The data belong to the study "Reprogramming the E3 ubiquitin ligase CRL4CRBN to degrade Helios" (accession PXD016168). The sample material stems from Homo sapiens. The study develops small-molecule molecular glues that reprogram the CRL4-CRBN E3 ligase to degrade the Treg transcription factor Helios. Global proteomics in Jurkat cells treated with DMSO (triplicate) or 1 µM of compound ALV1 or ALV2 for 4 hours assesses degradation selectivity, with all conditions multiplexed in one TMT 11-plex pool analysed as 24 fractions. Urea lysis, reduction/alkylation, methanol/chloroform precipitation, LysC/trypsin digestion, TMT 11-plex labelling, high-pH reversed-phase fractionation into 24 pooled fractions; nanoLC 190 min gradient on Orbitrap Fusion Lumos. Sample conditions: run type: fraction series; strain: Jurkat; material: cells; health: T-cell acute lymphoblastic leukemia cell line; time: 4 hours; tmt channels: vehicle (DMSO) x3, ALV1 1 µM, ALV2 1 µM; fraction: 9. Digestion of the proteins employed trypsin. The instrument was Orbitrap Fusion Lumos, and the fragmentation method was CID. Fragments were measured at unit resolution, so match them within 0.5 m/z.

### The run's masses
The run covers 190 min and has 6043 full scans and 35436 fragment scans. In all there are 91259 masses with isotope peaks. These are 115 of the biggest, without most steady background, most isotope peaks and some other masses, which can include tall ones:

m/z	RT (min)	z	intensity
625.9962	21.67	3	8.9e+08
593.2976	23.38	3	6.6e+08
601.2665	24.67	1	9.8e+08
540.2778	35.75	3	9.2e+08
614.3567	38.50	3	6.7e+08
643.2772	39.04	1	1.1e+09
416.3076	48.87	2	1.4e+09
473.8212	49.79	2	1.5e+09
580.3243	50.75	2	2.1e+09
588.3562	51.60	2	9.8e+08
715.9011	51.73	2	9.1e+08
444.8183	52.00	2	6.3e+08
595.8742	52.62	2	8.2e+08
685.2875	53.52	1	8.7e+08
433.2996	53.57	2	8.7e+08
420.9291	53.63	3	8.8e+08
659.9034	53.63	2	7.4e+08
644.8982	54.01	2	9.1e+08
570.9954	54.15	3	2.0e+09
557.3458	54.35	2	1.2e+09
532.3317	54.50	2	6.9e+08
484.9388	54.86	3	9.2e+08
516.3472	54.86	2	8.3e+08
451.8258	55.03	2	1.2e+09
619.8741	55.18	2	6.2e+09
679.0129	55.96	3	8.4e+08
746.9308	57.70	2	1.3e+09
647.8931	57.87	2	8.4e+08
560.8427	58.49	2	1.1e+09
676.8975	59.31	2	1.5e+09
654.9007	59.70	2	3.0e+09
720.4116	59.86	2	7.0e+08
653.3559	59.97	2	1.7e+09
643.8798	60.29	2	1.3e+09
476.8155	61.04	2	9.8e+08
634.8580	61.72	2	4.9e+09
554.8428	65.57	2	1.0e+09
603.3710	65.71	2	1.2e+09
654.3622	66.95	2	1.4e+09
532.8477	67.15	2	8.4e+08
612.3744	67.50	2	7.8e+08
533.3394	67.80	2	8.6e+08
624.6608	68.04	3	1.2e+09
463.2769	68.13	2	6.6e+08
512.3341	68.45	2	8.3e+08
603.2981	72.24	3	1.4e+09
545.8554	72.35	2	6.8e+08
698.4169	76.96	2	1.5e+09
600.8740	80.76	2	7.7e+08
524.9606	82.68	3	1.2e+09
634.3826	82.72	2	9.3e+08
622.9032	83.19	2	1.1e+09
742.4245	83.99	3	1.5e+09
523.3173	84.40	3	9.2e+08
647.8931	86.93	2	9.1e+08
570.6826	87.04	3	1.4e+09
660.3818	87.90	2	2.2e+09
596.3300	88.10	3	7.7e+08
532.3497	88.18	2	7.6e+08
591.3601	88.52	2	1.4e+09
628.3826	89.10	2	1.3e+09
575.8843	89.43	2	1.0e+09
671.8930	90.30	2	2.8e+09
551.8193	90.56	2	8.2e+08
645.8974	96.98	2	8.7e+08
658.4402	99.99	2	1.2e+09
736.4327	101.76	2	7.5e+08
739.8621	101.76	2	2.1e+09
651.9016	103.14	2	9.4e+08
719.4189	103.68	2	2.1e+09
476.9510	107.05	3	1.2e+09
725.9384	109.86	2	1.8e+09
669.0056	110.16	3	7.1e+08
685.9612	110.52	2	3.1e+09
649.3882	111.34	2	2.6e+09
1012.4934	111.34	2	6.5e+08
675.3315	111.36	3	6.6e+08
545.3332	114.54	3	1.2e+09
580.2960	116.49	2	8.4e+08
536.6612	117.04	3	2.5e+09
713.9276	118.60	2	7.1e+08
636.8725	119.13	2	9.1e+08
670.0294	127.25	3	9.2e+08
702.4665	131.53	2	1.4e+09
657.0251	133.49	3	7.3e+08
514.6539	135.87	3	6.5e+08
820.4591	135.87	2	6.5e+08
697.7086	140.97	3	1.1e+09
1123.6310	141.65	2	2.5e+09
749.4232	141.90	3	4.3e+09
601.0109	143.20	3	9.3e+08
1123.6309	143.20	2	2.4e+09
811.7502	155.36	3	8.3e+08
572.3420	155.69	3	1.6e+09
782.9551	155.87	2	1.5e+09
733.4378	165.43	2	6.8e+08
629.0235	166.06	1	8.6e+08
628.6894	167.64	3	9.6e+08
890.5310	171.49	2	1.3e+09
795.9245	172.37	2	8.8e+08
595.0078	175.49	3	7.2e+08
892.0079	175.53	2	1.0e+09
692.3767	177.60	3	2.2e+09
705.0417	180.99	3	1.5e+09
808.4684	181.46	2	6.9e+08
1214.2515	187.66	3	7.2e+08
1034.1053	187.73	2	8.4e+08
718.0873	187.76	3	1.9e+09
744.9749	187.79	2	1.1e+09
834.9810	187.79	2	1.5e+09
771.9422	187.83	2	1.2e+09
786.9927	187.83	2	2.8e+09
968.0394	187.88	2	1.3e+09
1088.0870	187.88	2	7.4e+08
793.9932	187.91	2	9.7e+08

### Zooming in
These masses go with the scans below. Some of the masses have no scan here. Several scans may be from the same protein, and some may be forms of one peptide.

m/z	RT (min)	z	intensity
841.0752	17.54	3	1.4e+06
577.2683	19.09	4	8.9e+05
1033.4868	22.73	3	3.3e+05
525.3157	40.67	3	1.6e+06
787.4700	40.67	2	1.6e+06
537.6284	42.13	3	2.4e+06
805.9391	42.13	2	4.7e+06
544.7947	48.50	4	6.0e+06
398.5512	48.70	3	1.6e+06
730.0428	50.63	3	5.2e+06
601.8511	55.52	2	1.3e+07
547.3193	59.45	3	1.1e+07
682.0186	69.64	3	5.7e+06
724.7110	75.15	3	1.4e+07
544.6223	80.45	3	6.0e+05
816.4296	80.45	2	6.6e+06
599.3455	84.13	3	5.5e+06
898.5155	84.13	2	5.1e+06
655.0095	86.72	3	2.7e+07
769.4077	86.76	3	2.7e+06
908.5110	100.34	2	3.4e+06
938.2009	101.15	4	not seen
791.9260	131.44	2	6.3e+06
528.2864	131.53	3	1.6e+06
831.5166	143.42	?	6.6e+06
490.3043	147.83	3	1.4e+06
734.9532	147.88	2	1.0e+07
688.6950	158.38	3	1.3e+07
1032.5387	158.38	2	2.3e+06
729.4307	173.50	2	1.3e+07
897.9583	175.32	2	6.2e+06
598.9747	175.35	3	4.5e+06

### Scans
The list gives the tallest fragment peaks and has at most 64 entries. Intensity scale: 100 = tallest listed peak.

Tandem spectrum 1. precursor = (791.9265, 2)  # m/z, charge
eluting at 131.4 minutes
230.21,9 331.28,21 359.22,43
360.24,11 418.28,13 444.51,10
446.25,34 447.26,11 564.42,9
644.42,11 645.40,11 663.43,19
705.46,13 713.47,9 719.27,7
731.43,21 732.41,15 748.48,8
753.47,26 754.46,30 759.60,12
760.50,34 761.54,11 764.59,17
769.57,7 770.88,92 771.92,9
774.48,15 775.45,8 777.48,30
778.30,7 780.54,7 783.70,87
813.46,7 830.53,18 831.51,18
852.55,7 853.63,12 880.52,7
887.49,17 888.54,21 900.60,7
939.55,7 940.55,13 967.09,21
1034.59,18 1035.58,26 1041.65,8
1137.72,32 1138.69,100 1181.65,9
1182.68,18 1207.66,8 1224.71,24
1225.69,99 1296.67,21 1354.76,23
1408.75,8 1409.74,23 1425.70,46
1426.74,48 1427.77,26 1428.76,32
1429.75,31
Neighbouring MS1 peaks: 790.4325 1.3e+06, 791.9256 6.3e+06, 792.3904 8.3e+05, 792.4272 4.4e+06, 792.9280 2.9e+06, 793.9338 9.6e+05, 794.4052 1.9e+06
Proposed peptide: [+229.1629]-ESPTSVGFFNLR
Posterior probability: 0.99
What each peak is: 331.28 a_1, 359.22 b_1, 360.24 b_1 13C, 418.28 a_2, 446.25 b_2, 447.26 b_2 13C, 644.42 b_4, 713.47 b_5-H2O, 731.43 b_5, 753.47 y_6, 813.46 b_6-NH3, 830.53 b_6, 852.55 y_7, 887.49 b_7, 939.55 y_8, 1034.59 b_8, 1137.72 y_10, 1181.65 b_9, 1207.66 y_11-NH3, 1224.71 y_11, 1408.75 b_11

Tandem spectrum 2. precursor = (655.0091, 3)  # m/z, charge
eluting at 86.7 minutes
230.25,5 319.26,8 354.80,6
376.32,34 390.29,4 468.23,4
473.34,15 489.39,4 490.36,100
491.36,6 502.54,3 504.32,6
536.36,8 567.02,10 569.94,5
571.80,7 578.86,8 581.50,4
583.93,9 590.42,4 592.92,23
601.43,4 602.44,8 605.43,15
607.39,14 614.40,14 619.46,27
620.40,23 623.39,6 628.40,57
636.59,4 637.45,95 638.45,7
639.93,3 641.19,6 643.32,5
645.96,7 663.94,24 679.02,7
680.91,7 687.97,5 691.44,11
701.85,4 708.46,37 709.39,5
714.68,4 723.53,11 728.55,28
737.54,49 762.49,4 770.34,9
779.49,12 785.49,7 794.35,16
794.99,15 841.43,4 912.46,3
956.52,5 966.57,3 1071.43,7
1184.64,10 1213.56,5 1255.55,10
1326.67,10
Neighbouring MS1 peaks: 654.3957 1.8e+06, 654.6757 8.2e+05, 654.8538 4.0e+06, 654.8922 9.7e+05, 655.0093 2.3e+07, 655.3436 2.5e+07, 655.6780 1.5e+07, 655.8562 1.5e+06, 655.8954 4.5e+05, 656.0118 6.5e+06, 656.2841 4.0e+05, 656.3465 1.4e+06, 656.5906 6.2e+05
Proposed peptide: FEEHVQSVDIAAFNK[+229.1629]
Posterior probability: 0.99
What each peak is: 319.26 y_3^2, 354.80 y_4^2, 376.32 y_1, 390.29 y_5^2, 473.34 y_2-NH3, 490.36 y_2, 491.36 y_2 13C, 504.32 y_7^2, 536.36 b_9^2, 583.93 b_10-H2O^2, 592.92 b_10^2, 614.40 a_5, 619.46 y_3-H2O or b_11-H2O^2, 628.40 b_11^2, 637.45 y_3, 638.45 y_3 13C, 663.94 b_12^2, 691.44 y_4-NH3, 708.46 y_4, 709.39 y_4 13C, 728.55 b_13-H2O^2, 737.54 b_13^2, 762.49 y_5-NH3, 770.34 b_6, 779.49 y_5, 785.49 b_14-H2O^2, 794.35 b_14^2, 956.52 b_8, 1071.43 b_9, 1184.64 b_10, 1255.55 b_11, 1326.67 b_12

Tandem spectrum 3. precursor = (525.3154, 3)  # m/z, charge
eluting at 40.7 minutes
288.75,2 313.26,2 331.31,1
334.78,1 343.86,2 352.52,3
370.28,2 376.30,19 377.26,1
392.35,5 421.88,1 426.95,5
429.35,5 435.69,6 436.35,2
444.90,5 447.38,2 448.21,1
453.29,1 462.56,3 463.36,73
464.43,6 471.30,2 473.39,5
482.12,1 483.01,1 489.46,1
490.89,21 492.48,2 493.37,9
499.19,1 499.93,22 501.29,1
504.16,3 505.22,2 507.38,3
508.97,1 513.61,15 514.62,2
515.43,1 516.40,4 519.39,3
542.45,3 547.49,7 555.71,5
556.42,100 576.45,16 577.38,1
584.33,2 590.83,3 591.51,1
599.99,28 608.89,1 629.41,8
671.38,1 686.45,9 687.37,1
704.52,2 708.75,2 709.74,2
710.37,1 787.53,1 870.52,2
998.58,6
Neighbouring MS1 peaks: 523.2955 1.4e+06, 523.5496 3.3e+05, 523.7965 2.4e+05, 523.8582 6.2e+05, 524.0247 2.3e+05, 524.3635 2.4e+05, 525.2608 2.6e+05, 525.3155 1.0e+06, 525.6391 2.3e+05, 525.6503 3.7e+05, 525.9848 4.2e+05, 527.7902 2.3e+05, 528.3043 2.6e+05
Proposed peptide: [+229.1629]-AQVTGPSQISK[+229.1629]
Posterior probability: 0.99
What each peak is: 376.30 y_1, 377.26 y_1 13C, 392.35 b_6^2, 426.95 b_7-H2O^2, 429.35 b_2, 444.90 y_6^2, 463.36 y_2, 464.43 y_2 13C, 473.39 y_7^2, 490.89 b_8-H2O^2, 499.93 b_8^2, 547.49 b_9-H2O^2, 556.42 b_9^2, 576.45 y_3, 577.38 y_3 13C, 590.83 b_10-H2O^2, 599.99 b_10^2, 629.41 b_4, 686.45 b_5, 687.37 b_5 13C, 704.52 y_4, 870.52 b_7, 998.58 b_8

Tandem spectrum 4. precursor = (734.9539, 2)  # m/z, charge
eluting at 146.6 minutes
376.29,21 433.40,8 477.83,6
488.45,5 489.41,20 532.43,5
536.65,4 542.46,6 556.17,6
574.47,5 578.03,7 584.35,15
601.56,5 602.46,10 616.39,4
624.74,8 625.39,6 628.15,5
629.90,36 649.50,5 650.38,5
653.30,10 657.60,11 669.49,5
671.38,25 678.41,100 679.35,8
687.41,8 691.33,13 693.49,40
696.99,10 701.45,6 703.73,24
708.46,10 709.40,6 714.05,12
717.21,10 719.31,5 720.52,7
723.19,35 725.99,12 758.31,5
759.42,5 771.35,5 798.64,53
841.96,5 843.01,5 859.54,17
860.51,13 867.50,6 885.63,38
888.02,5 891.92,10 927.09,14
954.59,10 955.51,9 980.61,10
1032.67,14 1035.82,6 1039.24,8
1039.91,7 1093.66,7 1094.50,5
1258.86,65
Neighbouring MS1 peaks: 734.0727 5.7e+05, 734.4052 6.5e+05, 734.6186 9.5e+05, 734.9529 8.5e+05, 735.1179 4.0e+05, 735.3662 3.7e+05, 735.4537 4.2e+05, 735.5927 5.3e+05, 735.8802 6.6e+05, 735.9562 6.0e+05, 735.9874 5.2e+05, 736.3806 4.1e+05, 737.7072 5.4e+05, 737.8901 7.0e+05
Proposed peptide: LPPEFSPVIIK[+229.1629]
Posterior probability: 0.99
What each peak is: 376.29 y_1, 489.41 y_2, 584.35 b_5, 602.46 y_3, 629.90 y_9^2, 653.30 b_6-H2O, 671.38 b_6, 678.41 y_10^2, 701.45 y_4, 725.99 parent-H2O^2, 798.64 y_5, 867.50 b_8, 885.63 y_6, 980.61 b_9, 1032.67 y_7, 1093.66 b_10, 1094.50 b_10 13C, 1258.86 y_9

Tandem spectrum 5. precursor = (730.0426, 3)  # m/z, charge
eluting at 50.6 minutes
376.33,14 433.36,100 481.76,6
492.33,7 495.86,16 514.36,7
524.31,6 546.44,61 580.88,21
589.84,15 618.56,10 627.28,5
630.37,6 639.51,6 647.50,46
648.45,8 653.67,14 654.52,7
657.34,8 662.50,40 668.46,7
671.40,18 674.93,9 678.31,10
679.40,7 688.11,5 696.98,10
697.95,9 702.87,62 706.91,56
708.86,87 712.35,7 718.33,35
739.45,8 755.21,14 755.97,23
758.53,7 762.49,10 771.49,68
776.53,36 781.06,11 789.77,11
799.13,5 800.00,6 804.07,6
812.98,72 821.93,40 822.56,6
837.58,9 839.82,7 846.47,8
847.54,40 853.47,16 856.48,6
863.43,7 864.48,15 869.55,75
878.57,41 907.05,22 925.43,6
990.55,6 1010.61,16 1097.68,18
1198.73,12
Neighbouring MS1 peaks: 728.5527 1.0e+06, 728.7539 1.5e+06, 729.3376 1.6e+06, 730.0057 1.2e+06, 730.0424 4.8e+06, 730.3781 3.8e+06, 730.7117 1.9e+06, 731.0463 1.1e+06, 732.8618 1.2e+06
Proposed peptide: [+229.1629]-M[+15.9949]SQNFHTSYAETLGK[+229.1629]
Posterior probability: 0.99
What each peak is: 376.33 y_1, 433.36 y_2, 495.86 b_6^2, 546.44 y_3, 580.88 b_8-H2O^2, 589.84 b_8^2, 630.37 y_4-NH3, 647.50 y_4, 648.45 y_4 13C, 662.50 b_9-H2O^2, 668.46 y_10^2, 671.40 b_9^2, 706.91 b_10^2, 758.53 y_5-H2O, 762.49 b_11-H2O^2, 771.49 b_11^2, 776.53 y_5, 799.13 y_12^2, 812.98 b_12-H2O^2, 821.93 b_12^2, 847.54 y_6, 853.47 b_5, 869.55 b_13-H2O^2, 878.57 b_13^2, 990.55 b_6, 1010.61 y_7, 1097.68 y_8, 1198.73 y_9

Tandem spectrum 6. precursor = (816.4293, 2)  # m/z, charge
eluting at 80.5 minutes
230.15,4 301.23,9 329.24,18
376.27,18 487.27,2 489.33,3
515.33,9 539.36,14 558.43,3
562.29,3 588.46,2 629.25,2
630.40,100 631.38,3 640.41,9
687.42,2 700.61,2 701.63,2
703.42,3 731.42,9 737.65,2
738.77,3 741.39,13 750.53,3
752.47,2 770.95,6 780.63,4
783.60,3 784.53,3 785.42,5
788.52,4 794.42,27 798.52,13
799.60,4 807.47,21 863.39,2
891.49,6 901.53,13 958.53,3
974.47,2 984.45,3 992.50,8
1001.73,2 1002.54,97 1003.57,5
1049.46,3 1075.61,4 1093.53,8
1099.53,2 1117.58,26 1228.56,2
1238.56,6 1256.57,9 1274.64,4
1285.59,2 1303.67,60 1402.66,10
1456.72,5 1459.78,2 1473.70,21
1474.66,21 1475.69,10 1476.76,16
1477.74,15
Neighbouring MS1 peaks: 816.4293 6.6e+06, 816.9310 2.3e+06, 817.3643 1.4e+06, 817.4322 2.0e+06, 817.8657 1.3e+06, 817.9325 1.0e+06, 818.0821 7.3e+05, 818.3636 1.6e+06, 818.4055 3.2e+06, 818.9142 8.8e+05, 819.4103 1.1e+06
Proposed peptide: [+229.1629]-VWDTC[+57.0215]TTYK[+229.1629]
Posterior probability: 0.99
What each peak is: 301.23 a_1, 329.24 b_1, 376.27 y_1, 487.27 a_2, 515.33 b_2, 539.36 y_2, 630.40 b_3, 631.38 b_3 13C, 640.41 y_3, 703.42 a_4, 731.42 b_4, 741.39 y_4, 807.47 parent-H2O^2, 863.39 a_5, 891.49 b_5, 901.53 y_5, 974.47 b_6-H2O, 984.45 y_6-H2O, 992.50 b_6, 1002.54 y_6, 1003.57 y_6 13C, 1075.61 b_7-H2O, 1093.53 b_7, 1099.53 y_7-H2O, 1117.58 y_7, 1228.56 a_8, 1238.56 b_8-H2O, 1256.57 b_8, 1285.59 y_8-H2O, 1303.67 y_8

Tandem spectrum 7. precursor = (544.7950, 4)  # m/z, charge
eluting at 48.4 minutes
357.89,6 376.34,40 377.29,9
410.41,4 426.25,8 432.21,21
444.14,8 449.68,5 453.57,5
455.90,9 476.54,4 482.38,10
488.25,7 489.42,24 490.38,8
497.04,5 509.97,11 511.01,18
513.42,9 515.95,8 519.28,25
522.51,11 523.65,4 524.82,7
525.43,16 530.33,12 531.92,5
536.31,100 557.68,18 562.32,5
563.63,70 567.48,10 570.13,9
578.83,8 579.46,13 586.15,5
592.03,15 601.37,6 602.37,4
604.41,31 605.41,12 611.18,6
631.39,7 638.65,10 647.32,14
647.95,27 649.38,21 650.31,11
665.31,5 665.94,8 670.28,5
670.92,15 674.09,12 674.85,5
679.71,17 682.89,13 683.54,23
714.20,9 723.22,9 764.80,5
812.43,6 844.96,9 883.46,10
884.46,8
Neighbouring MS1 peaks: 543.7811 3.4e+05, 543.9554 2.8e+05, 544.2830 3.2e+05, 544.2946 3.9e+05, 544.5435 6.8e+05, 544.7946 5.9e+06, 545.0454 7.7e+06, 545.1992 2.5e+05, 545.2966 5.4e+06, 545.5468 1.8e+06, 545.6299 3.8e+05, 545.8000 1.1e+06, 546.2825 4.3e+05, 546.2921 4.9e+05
Proposed peptide: [+229.1629]-AFNSYAHLSHSQDIK[+229.1629]
Posterior probability: 0.99
What each peak is: 376.34 y_1, 377.29 y_1 13C, 432.21 y_9^3, 455.90 y_10^3, 489.42 y_2, 490.38 y_2 13C, 511.01 b_7^2, 522.51 y_7^2, 562.32 b_3, 563.63 b_13^3, 567.48 b_8^2, 578.83 y_8^2, 604.41 y_3, 605.41 y_3 13C, 631.39 b_4-H2O, 647.32 y_9^2, 649.38 b_4, 650.31 b_4 13C, 679.71 b_10^2, 682.89 y_10^2, 723.22 b_11^2, 812.43 b_5, 883.46 b_6

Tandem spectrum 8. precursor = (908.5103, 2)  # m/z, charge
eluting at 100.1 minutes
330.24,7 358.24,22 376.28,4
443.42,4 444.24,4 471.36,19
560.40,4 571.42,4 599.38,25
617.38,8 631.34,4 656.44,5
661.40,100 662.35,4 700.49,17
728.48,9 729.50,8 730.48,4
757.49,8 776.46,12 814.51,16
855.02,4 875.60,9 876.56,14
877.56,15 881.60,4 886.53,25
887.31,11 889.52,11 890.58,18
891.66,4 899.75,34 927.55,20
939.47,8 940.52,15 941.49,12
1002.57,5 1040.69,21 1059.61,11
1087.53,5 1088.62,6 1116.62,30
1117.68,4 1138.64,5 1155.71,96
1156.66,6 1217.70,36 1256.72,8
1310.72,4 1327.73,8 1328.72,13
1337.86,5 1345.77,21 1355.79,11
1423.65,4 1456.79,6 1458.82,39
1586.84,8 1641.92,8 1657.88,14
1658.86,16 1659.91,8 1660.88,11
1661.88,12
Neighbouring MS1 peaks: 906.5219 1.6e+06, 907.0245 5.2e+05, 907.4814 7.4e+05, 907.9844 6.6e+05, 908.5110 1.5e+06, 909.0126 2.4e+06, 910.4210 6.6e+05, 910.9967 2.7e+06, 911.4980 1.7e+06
Proposed peptide: [+229.1629]-QLQTGGIIDTVTGQR
Posterior probability: 0.99
What each peak is: 330.24 a_1, 358.24 b_1, 444.24 y_4-NH3, 471.36 b_2, 560.40 y_5, 571.42 a_3, 599.38 b_3, 661.40 y_6, 662.35 y_6 13C, 700.49 b_4, 757.49 b_5, 776.46 y_7, 814.51 b_6, 889.52 y_8, 899.75 parent-H2O^2, 927.55 b_7, 1002.57 y_9, 1040.69 b_8, 1059.61 y_10, 1116.62 y_11, 1117.68 y_11 13C, 1138.64 b_9-NH3, 1155.71 b_9, 1156.66 b_9 13C, 1217.70 y_12, 1256.72 b_10, 1327.73 y_13-H2O, 1328.72 y_13-NH3, 1337.86 b_11-H2O, 1345.77 y_13, 1355.79 b_11, 1456.79 b_12, 1458.82 y_14, 1641.92 b_14

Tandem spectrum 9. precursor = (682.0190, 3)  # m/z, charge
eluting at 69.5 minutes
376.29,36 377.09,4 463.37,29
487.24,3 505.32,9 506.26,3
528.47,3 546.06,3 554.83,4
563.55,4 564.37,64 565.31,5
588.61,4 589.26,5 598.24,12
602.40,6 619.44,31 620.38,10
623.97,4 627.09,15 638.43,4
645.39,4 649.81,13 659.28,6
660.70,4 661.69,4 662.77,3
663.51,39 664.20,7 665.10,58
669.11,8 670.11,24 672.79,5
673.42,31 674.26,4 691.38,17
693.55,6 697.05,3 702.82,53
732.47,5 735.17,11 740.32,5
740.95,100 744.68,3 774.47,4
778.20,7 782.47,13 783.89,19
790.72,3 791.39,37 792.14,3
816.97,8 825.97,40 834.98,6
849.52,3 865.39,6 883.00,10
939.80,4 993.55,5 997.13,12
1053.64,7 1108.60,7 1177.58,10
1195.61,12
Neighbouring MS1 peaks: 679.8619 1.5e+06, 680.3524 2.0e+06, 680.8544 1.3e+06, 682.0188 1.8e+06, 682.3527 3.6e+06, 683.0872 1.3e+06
Proposed peptide: [+229.1629]-QETNYQDSWVTSK[+229.1629]
Posterior probability: 0.99
What each peak is: 376.29 y_1, 463.37 y_2, 487.24 b_2, 554.83 b_7^2, 564.37 y_3, 565.31 y_3 13C, 598.24 b_8^2, 663.51 y_4, 691.38 b_9^2, 740.95 b_10^2, 782.47 b_11-H2O^2, 791.39 b_11^2, 825.97 b_12-H2O^2, 849.52 y_5, 865.39 b_5, 993.55 b_6, 1108.60 b_7, 1177.58 b_8-H2O, 1195.61 b_8

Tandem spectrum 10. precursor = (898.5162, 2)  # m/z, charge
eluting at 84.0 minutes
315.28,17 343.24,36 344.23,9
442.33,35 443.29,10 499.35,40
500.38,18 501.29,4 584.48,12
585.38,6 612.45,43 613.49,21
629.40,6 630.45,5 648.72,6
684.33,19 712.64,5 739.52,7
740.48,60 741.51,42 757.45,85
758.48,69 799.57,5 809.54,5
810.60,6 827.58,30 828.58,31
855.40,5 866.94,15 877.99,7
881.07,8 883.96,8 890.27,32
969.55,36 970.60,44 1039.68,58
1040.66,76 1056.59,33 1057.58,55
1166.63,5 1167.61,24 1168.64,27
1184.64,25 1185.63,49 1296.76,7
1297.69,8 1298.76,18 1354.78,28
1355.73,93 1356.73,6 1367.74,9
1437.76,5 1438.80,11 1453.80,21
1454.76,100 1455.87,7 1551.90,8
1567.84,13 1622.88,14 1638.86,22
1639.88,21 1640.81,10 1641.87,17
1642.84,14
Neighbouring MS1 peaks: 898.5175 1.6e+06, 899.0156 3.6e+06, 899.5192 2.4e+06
Proposed peptide: [+229.1629]-IVGIQSPDQQAALAR
Posterior probability: 0.99
What each peak is: 315.28 a_1, 343.24 b_1, 442.33 b_2, 443.29 b_2 13C, 499.35 b_3, 500.38 b_3 13C, 501.29 y_5, 584.48 a_4, 612.45 b_4, 613.49 b_4 13C, 629.40 y_6, 712.64 a_5, 739.52 y_7-H2O, 740.48 b_5, 757.45 y_7, 799.57 a_6, 809.54 b_6-H2O, 810.60 b_6-NH3, 827.58 b_6, 855.40 y_8-NH3, 969.55 y_9, 1039.68 b_8, 1056.59 y_10, 1166.63 y_11-H2O, 1167.61 b_9 or y_11-NH3, 1184.64 y_11, 1297.69 y_12, 1354.78 y_13, 1437.76 b_12, 1453.80 y_14

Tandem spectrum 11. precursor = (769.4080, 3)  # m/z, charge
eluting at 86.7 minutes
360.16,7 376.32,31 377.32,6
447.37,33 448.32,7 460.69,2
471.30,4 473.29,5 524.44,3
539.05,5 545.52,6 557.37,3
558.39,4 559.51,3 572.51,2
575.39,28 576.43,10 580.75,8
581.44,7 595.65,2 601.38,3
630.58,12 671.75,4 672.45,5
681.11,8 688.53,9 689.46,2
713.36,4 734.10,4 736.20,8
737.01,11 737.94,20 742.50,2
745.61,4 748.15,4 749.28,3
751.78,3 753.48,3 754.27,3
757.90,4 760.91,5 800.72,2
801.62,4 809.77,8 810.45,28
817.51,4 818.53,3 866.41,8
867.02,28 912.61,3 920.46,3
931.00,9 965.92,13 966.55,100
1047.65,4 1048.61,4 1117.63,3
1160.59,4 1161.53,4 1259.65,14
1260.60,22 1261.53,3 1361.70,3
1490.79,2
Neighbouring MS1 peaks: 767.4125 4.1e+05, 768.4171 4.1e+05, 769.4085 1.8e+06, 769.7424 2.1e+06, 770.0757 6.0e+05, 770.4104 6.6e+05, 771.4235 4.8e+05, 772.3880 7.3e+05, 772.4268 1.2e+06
Proposed peptide: [+229.1629]-AGINQNM[+15.9949]DAVTEELQAK[+229.1629]
Posterior probability: 0.99
What each peak is: 376.32 y_1, 377.32 y_1 13C, 447.37 y_2, 448.32 y_2 13C, 471.30 b_3, 524.44 y_7^2, 558.39 y_3-NH3, 575.39 y_3, 576.43 y_3 13C, 630.58 b_10^2, 688.53 y_4, 689.46 y_4 13C, 713.36 b_5, 817.51 y_5, 866.41 b_14^2, 965.92 b_16^2, 1047.65 y_7, 1160.59 b_9, 1259.65 b_10

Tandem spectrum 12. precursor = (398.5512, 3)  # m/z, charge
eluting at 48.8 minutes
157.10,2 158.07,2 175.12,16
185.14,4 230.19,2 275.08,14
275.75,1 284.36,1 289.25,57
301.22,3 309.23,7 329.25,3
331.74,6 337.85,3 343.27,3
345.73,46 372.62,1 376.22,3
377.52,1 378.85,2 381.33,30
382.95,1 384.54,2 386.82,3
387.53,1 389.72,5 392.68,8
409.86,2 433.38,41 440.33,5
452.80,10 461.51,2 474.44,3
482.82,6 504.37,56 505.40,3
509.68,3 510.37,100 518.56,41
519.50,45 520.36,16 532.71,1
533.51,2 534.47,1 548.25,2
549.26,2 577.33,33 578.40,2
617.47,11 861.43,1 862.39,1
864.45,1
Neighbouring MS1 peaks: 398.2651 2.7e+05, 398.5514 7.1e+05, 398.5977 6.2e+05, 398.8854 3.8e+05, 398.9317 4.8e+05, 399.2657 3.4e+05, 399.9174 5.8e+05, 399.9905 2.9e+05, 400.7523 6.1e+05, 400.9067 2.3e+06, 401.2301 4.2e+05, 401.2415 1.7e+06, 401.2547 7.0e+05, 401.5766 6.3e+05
Proposed peptide: [+229.1629]-SEMIDITR
Posterior probability: 0.75
What each peak is: 157.10 y_1-H2O, 175.12 y_1, 289.25 a_1, 309.23 y_5^2, 345.73 b_4^2, 392.68 parent-H2O^3, 504.37 y_4, 505.40 y_4 13C, 510.37 b_7^2, 577.33 b_3, 578.40 b_3 13C, 617.47 y_5

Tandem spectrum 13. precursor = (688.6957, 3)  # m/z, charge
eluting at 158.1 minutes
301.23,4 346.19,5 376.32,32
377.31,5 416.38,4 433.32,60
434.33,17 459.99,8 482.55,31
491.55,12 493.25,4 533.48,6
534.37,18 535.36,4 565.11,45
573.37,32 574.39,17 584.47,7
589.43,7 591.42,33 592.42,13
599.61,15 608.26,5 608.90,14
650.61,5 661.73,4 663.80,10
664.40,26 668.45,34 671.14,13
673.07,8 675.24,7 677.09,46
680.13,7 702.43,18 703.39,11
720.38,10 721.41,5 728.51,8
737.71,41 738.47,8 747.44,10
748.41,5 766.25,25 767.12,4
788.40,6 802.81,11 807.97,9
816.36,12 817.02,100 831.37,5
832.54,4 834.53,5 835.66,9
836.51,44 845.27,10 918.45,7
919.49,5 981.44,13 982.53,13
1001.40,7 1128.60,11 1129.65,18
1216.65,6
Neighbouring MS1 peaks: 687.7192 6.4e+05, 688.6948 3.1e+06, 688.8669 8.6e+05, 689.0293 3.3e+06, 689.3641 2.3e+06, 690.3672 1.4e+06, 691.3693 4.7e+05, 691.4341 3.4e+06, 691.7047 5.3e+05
Proposed peptide: [+229.1629]-APSVYSFFSEEGTGK[+229.1629]
Posterior probability: 0.99
What each peak is: 301.23 b_1, 376.32 y_1, 377.31 y_1 13C, 433.32 y_2, 434.33 y_2 13C, 482.55 b_7-H2O^2, 491.55 b_7^2, 534.37 y_3, 535.36 y_3 13C, 565.11 b_8^2, 573.37 y_4-H2O, 584.47 b_4, 591.42 y_4, 592.42 y_4 13C, 599.61 b_9-H2O^2, 608.26 b_9^2, 663.80 b_10-H2O^2, 673.07 b_10^2, 702.43 y_5-H2O, 720.38 y_5, 721.41 y_5 13C, 728.51 b_11-H2O^2, 737.71 b_11^2, 747.44 b_5, 748.41 b_5 13C, 766.25 b_12^2, 816.36 b_13^2, 834.53 b_6, 845.27 b_14^2, 918.45 y_7-H2O, 981.44 b_7, 1128.60 b_8

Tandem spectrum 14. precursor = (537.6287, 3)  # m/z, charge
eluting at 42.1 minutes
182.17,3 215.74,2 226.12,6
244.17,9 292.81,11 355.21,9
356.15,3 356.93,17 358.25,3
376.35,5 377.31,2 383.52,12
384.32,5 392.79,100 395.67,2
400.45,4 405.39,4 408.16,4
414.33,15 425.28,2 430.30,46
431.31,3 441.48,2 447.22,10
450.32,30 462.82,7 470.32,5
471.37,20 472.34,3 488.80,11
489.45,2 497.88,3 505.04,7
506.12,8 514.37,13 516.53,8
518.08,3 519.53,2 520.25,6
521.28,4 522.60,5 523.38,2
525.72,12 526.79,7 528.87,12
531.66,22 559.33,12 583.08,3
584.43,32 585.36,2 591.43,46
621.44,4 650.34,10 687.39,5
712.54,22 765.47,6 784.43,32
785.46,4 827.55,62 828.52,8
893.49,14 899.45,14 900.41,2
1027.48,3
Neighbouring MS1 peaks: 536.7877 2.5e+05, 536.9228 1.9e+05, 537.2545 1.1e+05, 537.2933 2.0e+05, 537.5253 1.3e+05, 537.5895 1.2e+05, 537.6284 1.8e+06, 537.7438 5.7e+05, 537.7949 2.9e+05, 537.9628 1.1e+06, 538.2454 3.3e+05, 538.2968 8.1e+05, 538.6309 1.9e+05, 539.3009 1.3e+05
Proposed peptide: [+229.1629]-QLLQDPQEPSAR
Posterior probability: 0.99
What each peak is: 215.74 y_4^2, 292.81 b_3^2, 356.93 b_4^2, 358.25 b_1, 392.79 y_7^2, 414.33 b_5^2, 430.30 y_4, 431.31 y_4 13C, 450.32 y_8^2, 462.82 b_6^2, 471.37 b_2, 472.34 b_2 13C, 514.37 y_9^2, 531.66 parent-H2O^3, 559.33 y_5, 584.43 b_3, 585.36 b_3 13C, 591.43 b_8^2, 687.39 y_6, 712.54 b_4, 784.43 y_7, 785.46 y_7 13C, 827.55 b_5, 828.52 b_5 13C, 899.45 y_8, 900.41 y_8 13C, 1027.48 y_9

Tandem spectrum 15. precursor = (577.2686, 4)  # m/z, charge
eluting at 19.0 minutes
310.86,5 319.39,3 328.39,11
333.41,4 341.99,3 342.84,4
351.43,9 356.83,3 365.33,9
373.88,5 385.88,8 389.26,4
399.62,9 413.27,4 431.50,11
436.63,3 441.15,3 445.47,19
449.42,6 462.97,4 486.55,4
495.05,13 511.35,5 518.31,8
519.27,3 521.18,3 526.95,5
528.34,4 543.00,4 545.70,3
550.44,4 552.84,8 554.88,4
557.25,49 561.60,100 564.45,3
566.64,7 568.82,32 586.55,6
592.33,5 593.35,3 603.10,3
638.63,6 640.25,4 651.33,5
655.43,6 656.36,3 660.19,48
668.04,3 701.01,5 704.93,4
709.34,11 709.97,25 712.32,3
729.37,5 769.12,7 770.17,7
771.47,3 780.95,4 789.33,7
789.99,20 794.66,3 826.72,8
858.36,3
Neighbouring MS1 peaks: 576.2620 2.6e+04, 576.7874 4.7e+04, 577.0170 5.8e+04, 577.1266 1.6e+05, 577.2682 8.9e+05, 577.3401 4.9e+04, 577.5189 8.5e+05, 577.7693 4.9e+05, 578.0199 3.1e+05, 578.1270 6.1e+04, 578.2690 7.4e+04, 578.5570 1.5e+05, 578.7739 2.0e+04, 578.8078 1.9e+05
Proposed peptide: [+229.1629]-M[+15.9949]TNHC[+57.0215]VFSANEDHETIR
Posterior probability: 0.99
What each peak is: 328.39 y_5^2, 365.33 b_4^2, 385.88 y_6^2, 389.26 y_3, 445.47 b_5^2, 495.05 b_6^2, 518.31 y_4, 519.27 y_4 13C, 592.33 b_3, 655.43 y_5, 656.36 y_5 13C, 660.19 y_11^2, 709.34 y_12^2, 729.37 b_4, 826.72 b_12^2

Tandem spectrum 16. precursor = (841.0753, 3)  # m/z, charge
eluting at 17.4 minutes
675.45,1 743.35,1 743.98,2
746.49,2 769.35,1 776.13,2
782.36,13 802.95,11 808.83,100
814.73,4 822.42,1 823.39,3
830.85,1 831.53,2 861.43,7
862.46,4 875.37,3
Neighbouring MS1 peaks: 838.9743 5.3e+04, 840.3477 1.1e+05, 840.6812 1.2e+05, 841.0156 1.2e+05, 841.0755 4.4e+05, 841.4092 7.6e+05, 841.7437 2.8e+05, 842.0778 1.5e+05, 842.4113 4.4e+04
Proposed peptide: [+229.1629]-GSQEDDPAATQRPPS[+79.9663]NGGAK[+229.1629]
Posterior probability: 0.80
What each peak is: 782.36 y_13^2 or y_14-H3PO4^2, 808.83 parent-H3PO4^3, 861.43 b_6, 862.46 b_6 13C, 875.37 b_15-H3PO4^2

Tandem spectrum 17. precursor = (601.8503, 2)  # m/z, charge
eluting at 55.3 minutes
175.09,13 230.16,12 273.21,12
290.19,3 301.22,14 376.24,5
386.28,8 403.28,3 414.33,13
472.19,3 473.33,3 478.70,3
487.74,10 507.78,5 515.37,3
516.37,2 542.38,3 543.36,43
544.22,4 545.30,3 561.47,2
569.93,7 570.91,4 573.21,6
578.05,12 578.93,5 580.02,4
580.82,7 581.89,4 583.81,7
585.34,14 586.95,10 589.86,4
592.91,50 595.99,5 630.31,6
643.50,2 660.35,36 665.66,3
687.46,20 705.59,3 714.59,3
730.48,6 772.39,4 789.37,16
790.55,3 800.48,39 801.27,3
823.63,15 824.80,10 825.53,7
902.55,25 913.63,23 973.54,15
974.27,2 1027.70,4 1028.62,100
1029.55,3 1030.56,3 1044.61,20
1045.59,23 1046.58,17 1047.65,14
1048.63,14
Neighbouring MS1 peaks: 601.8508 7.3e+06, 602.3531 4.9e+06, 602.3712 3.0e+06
Proposed peptide: [+229.1629]-AIESGILDR
Posterior probability: 0.99
What each peak is: 175.09 y_1, 273.21 a_1, 290.19 y_2, 301.22 b_1, 403.28 y_3, 414.33 b_2, 515.37 a_3, 543.36 b_3, 544.22 b_3 13C, 592.91 parent-H2O^2, 630.31 b_4, 660.35 y_6, 687.46 b_5, 772.39 y_7-NH3, 789.37 y_7, 790.55 y_7 13C, 800.48 b_6, 902.55 y_8, 913.63 b_7, 1028.62 b_8, 1029.55 b_8 13C

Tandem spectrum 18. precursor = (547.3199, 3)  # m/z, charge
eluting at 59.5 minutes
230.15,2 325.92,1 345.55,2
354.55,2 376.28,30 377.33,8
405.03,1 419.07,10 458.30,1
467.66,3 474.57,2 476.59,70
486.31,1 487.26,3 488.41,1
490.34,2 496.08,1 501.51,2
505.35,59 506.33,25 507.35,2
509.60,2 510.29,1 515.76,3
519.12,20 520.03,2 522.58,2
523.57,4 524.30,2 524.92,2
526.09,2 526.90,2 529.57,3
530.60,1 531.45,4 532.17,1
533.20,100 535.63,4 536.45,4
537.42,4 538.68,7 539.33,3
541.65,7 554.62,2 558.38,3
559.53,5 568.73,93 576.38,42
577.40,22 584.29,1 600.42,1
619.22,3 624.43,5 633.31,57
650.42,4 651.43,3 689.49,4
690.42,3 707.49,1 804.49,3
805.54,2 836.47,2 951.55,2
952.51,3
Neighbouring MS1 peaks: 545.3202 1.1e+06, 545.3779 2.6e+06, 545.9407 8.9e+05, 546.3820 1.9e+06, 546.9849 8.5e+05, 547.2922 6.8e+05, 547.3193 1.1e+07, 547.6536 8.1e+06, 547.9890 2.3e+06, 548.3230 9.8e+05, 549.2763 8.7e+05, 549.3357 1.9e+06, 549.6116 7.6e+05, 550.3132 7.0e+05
Proposed peptide: [+229.1629]-HGLIGEDLAEK[+229.1629]
Posterior probability: 0.99
What each peak is: 376.28 y_1, 377.33 y_1 13C, 419.07 b_6^2, 476.59 b_7^2, 505.35 y_2, 506.33 y_2 13C, 533.20 b_8^2, 558.38 y_3-H2O, 568.73 b_9^2, 576.38 y_3, 577.40 y_3 13C, 633.31 b_10^2, 650.42 b_4, 707.49 b_5, 804.49 y_5, 951.55 b_7

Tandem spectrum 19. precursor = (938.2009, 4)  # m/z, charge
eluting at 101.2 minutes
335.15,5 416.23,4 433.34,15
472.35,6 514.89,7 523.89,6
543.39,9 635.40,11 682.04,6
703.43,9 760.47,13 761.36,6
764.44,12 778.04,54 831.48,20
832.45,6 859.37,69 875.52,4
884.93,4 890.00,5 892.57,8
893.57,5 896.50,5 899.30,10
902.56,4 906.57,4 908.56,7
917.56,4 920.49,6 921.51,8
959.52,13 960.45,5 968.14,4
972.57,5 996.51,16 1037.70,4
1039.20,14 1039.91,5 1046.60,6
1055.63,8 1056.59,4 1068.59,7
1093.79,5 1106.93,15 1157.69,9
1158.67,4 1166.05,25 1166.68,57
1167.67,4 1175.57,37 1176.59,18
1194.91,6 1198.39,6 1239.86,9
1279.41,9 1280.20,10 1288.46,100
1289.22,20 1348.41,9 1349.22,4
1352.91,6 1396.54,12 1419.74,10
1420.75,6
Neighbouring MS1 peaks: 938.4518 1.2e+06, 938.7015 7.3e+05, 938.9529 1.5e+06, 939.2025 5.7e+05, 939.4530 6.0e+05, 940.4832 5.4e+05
Proposed peptide: [+229.1629]-EIAC[+57.0215]GAQSEPFPC[+57.0215]MTPRPEGLHYQESDGK[+229.1629]
Posterior probability: 0.99
What each peak is: 433.34 y_2, 472.35 b_2, 543.39 b_3, 635.40 y_4, 682.04 y_10^2, 703.43 b_4, 760.47 b_5, 761.36 b_5 13C, 764.44 y_5, 778.04 y_18^3, 831.48 b_6, 832.45 b_6 13C, 859.37 y_20^3, 875.52 y_6-NH3, 892.57 y_6, 893.57 y_6 13C, 899.30 b_22^3, 921.51 y_14^2, 959.52 b_7, 960.45 b_7 13C, 996.51 b_24^3, 1039.20 b_25^3, 1046.60 b_8, 1055.63 y_7, 1056.59 y_7 13C, 1106.93 b_27^3, 1166.05 y_18^2, 1175.57 b_9, 1176.59 b_9 13C, 1239.86 y_19^2, 1279.41 y_20-H2O^2 or b_21^2, 1288.46 y_20^2, 1348.41 b_22^2, 1352.91 y_21^2, 1396.54 y_22^2, 1419.74 b_11

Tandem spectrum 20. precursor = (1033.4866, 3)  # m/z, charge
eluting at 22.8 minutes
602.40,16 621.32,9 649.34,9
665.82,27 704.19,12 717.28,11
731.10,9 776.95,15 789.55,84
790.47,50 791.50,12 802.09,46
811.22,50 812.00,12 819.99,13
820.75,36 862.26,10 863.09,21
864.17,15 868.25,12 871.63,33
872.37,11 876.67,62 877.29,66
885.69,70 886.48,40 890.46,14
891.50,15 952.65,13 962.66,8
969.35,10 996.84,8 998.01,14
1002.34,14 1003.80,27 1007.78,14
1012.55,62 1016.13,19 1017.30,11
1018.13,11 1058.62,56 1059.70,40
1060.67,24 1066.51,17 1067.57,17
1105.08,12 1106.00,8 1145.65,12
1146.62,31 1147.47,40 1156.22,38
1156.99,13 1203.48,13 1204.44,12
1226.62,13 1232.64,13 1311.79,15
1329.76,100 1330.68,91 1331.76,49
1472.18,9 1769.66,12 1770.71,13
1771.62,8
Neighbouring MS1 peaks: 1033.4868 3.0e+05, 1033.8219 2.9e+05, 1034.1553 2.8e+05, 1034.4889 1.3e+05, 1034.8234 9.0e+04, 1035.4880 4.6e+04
Proposed peptide: [+229.1629]-SSSSASQSN[+0.9840]HSC[+57.0215]TSMPSSPATPASGTK[+229.1629]
Posterior probability: 0.70
Competing matches: [+229.1629]-SSSSASQ[+0.9840]SNHSC[+57.0215]TSMPSSPATPASGTK[+229.1629] (confidence 0.20)
The doubt is over which residue is modified.
What each peak is, taking the likeliest candidate: 602.40 b_10^2, 621.32 y_4, 649.34 b_5, 731.10 y_13^2, 789.55 y_6, 790.47 y_6 13C, 819.99 b_14^2, 876.67 b_15-H2O^2, 885.69 b_15^2, 890.46 y_7, 1058.62 y_9, 1059.70 y_9 13C, 1066.51 b_9, 1105.08 b_20^2, 1145.65 y_10, 1146.62 b_21-H2O^2, 1203.48 b_10, 1204.44 b_10 13C, 1232.64 y_11, 1311.79 b_25^2 or y_12-H2O, 1329.76 y_12, 1330.68 y_12 13C, 1769.66 b_15, 1770.71 b_15 13C

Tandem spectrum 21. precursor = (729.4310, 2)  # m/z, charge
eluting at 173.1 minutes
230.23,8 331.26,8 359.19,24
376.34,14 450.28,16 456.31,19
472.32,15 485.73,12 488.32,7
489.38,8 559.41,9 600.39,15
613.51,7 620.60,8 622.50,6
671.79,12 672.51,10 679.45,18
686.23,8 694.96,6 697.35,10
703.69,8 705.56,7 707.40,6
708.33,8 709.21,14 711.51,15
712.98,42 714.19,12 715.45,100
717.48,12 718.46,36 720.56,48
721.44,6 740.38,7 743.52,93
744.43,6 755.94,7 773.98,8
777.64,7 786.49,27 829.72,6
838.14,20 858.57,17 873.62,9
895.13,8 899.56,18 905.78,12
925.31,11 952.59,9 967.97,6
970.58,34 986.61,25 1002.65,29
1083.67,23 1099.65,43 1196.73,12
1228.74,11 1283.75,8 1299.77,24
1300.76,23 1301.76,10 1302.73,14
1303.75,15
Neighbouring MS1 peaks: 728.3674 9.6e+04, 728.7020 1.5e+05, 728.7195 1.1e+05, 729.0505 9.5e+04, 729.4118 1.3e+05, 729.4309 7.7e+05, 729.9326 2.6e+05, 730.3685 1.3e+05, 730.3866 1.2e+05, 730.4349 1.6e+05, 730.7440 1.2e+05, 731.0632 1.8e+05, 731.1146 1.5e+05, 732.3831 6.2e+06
Proposed peptide: [+229.1629]-ELQDALALISR
Posterior probability: 0.99
What each peak is: 331.26 a_1, 359.19 b_1, 472.32 b_2, 488.32 y_4, 559.41 y_5, 600.39 b_3, 672.51 y_6, 697.35 b_4-H2O, 715.45 b_4, 720.56 parent-H2O^2, 743.52 y_7, 744.43 y_7 13C, 786.49 b_5, 858.57 y_8, 899.56 b_6, 952.59 b_7-H2O, 970.58 b_7, 986.61 y_9, 1083.67 b_8, 1099.65 y_10, 1196.73 b_9, 1283.75 b_10

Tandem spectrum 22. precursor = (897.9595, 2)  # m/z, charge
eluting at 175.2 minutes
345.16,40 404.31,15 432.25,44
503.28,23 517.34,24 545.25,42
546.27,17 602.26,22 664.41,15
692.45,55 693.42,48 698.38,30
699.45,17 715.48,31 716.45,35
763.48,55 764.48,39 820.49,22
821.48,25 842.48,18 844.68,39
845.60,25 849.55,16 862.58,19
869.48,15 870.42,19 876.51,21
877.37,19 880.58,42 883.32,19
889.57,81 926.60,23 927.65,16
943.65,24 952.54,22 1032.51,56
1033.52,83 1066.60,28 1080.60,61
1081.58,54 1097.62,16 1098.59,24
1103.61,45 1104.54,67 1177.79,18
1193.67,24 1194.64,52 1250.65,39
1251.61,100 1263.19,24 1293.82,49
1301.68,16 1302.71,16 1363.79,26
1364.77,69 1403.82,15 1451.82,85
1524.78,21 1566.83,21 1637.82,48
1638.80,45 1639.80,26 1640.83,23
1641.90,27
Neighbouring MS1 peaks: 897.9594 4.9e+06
Proposed peptide: [+229.1629]-DSLFAGMELVAC[+57.0215]PR
Posterior probability: 0.99
What each peak is: 345.16 b_1, 404.31 a_2, 432.25 y_3 or b_2, 503.28 y_4, 517.34 a_3, 545.25 b_3, 546.27 b_3 13C, 602.26 y_5, 664.41 a_4, 692.45 b_4, 698.38 y_6-NH3, 699.45 y_6-NH3 13C, 715.48 y_6, 763.48 b_5, 820.49 b_6, 844.68 y_7, 845.60 y_7 13C, 1032.51 y_9, 1080.60 b_8, 1103.61 y_10, 1193.67 b_9, 1250.65 y_11, 1363.79 b_11 or y_12

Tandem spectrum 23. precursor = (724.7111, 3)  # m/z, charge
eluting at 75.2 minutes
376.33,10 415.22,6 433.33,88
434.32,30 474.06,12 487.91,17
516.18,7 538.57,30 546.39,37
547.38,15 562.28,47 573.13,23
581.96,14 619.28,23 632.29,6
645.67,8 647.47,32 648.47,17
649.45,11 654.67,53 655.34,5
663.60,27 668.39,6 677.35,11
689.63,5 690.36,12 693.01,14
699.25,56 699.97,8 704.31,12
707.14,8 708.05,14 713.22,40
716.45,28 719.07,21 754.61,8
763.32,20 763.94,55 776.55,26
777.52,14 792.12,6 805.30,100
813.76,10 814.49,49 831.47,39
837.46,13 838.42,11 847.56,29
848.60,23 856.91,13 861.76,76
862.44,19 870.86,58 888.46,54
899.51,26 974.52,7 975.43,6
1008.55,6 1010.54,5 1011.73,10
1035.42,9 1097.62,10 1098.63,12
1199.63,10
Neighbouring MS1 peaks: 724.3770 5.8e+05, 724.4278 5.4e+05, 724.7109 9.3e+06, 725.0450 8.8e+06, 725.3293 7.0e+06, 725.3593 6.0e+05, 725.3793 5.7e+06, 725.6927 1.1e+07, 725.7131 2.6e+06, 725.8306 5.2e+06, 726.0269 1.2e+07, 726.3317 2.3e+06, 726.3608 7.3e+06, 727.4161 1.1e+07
Against scan 5, the neutral mass is about 15.99 Da lighter. Shared peaks include that scan's y_2, y_3, y_4, y_5, y_6, y_7, y_8 and y_10^2. Moved by the same mass, divided by the ion's charge: that scan's b_5 to 837.46, b_6 to 974.52, b_6^2 to 487.91, b_8^2 to 581.96, b_9^2 to 663.60.
Proposed peptide: [+229.1629]-MSQNFHTSYAETLGK[+229.1629]
Posterior probability: 0.99
What each peak is: 376.33 y_1, 433.33 y_2, 434.32 y_2 13C, 487.91 b_6^2, 538.57 b_7^2, 546.39 y_3, 547.38 y_3 13C, 581.96 b_8^2, 647.47 y_4, 648.47 y_4 13C, 663.60 b_9^2, 668.39 y_10^2, 690.36 b_4, 699.25 b_10^2, 719.07 parent-H2O^3, 754.61 b_11-H2O^2, 763.32 b_11^2, 776.55 y_5, 777.52 y_5 13C, 837.46 b_5, 847.56 y_6, 870.86 b_13^2, 974.52 b_6, 1010.54 y_7, 1097.62 y_8

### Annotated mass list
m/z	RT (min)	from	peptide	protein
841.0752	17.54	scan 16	[+229.1629]-GSQEDDPAATQRPPS[+79.9663]NGGAK[+229.1629] (uncertain)	TCF20, if the peptide is right
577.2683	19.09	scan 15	[+229.1629]-M[+15.9949]TNHC[+57.0215]VFSANEDHETIR	BZW2
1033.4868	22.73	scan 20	[+229.1629]-SSSSASQSN[+0.9840]HSC[+57.0215]TSMPSSPATPASGTK[+229.1629] (site uncertain)	MACF1
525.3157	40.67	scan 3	[+229.1629]-AQVTGPSQISK[+229.1629]	MACF1
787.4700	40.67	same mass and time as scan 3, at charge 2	[+229.1629]-AQVTGPSQISK[+229.1629]	MACF1
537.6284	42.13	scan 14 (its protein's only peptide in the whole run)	[+229.1629]-QLLQDPQEPSAR	MRM1 (rests on one peptide)
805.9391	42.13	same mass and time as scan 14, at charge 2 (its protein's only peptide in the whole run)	[+229.1629]-QLLQDPQEPSAR	MRM1 (rests on one peptide)
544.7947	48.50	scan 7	[+229.1629]-AFNSYAHLSHSQDIK[+229.1629]	TCF20
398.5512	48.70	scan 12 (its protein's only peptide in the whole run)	[+229.1629]-SEMIDITR (uncertain)	CSGALNACT2, if the peptide is right (rests on one peptide)
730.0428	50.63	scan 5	[+229.1629]-M[+15.9949]SQNFHTSYAETLGK[+229.1629]	MACF1
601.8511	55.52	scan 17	[+229.1629]-AIESGILDR	MACF1
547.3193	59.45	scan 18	[+229.1629]-HGLIGEDLAEK[+229.1629]	MACF1
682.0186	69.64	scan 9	[+229.1629]-QETNYQDSWVTSK[+229.1629]	MACF1
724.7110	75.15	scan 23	[+229.1629]-MSQNFHTSYAETLGK[+229.1629]	MACF1
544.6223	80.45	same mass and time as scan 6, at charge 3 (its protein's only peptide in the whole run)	[+229.1629]-VWDTC[+57.0215]TTYK[+229.1629]	TRAF7 (rests on one peptide)
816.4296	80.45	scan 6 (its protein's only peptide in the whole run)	[+229.1629]-VWDTC[+57.0215]TTYK[+229.1629]	TRAF7 (rests on one peptide)
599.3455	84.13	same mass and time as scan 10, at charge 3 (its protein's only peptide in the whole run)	[+229.1629]-IVGIQSPDQQAALAR	ECSIT (rests on one peptide)
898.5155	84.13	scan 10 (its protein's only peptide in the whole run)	[+229.1629]-IVGIQSPDQQAALAR	ECSIT (rests on one peptide)
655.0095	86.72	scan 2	FEEHVQSVDIAAFNK[+229.1629]	EEF1D
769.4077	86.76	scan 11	[+229.1629]-AGINQNM[+15.9949]DAVTEELQAK[+229.1629]	MACF1
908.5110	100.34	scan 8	[+229.1629]-QLQTGGIIDTVTGQR	MACF1
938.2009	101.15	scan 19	[+229.1629]-EIAC[+57.0215]GAQSEPFPC[+57.0215]MTPRPEGLHYQESDGK[+229.1629]	MACF1
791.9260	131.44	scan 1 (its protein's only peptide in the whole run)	[+229.1629]-ESPTSVGFFNLR	CBX2 (rests on one peptide)
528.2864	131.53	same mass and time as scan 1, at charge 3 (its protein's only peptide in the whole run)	[+229.1629]-ESPTSVGFFNLR	CBX2 (rests on one peptide)
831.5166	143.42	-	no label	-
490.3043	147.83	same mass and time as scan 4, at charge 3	LPPEFSPVIIK[+229.1629]	FAM120A
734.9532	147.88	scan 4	LPPEFSPVIIK[+229.1629]	FAM120A
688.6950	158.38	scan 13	[+229.1629]-APSVYSFFSEEGTGK[+229.1629]	ZNF106
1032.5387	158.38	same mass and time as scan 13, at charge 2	[+229.1629]-APSVYSFFSEEGTGK[+229.1629]	ZNF106
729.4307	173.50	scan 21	[+229.1629]-ELQDALALISR	MACF1
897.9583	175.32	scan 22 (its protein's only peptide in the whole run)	[+229.1629]-DSLFAGMELVAC[+57.0215]PR	TEPSIN (rests on one peptide)
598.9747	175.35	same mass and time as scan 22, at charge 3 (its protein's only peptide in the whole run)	[+229.1629]-DSLFAGMELVAC[+57.0215]PR	TEPSIN (rests on one peptide)

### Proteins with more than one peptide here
- Scans 3, 5, 8, 9, 11, 17, 18, 19, 20, 21 and 23: 10 peptides of Microtubule-actin cross-linking factor 1, isoforms 1/2/3/4/5 (MACF1, Q9UPN3). These scans cover residues 646-660, 1619-1629, 1812-1826, 1908-1916, 2529-2539, 3097-3136, 3147-3159, 4990-5006 and 7234-7260 of its 7388 residues.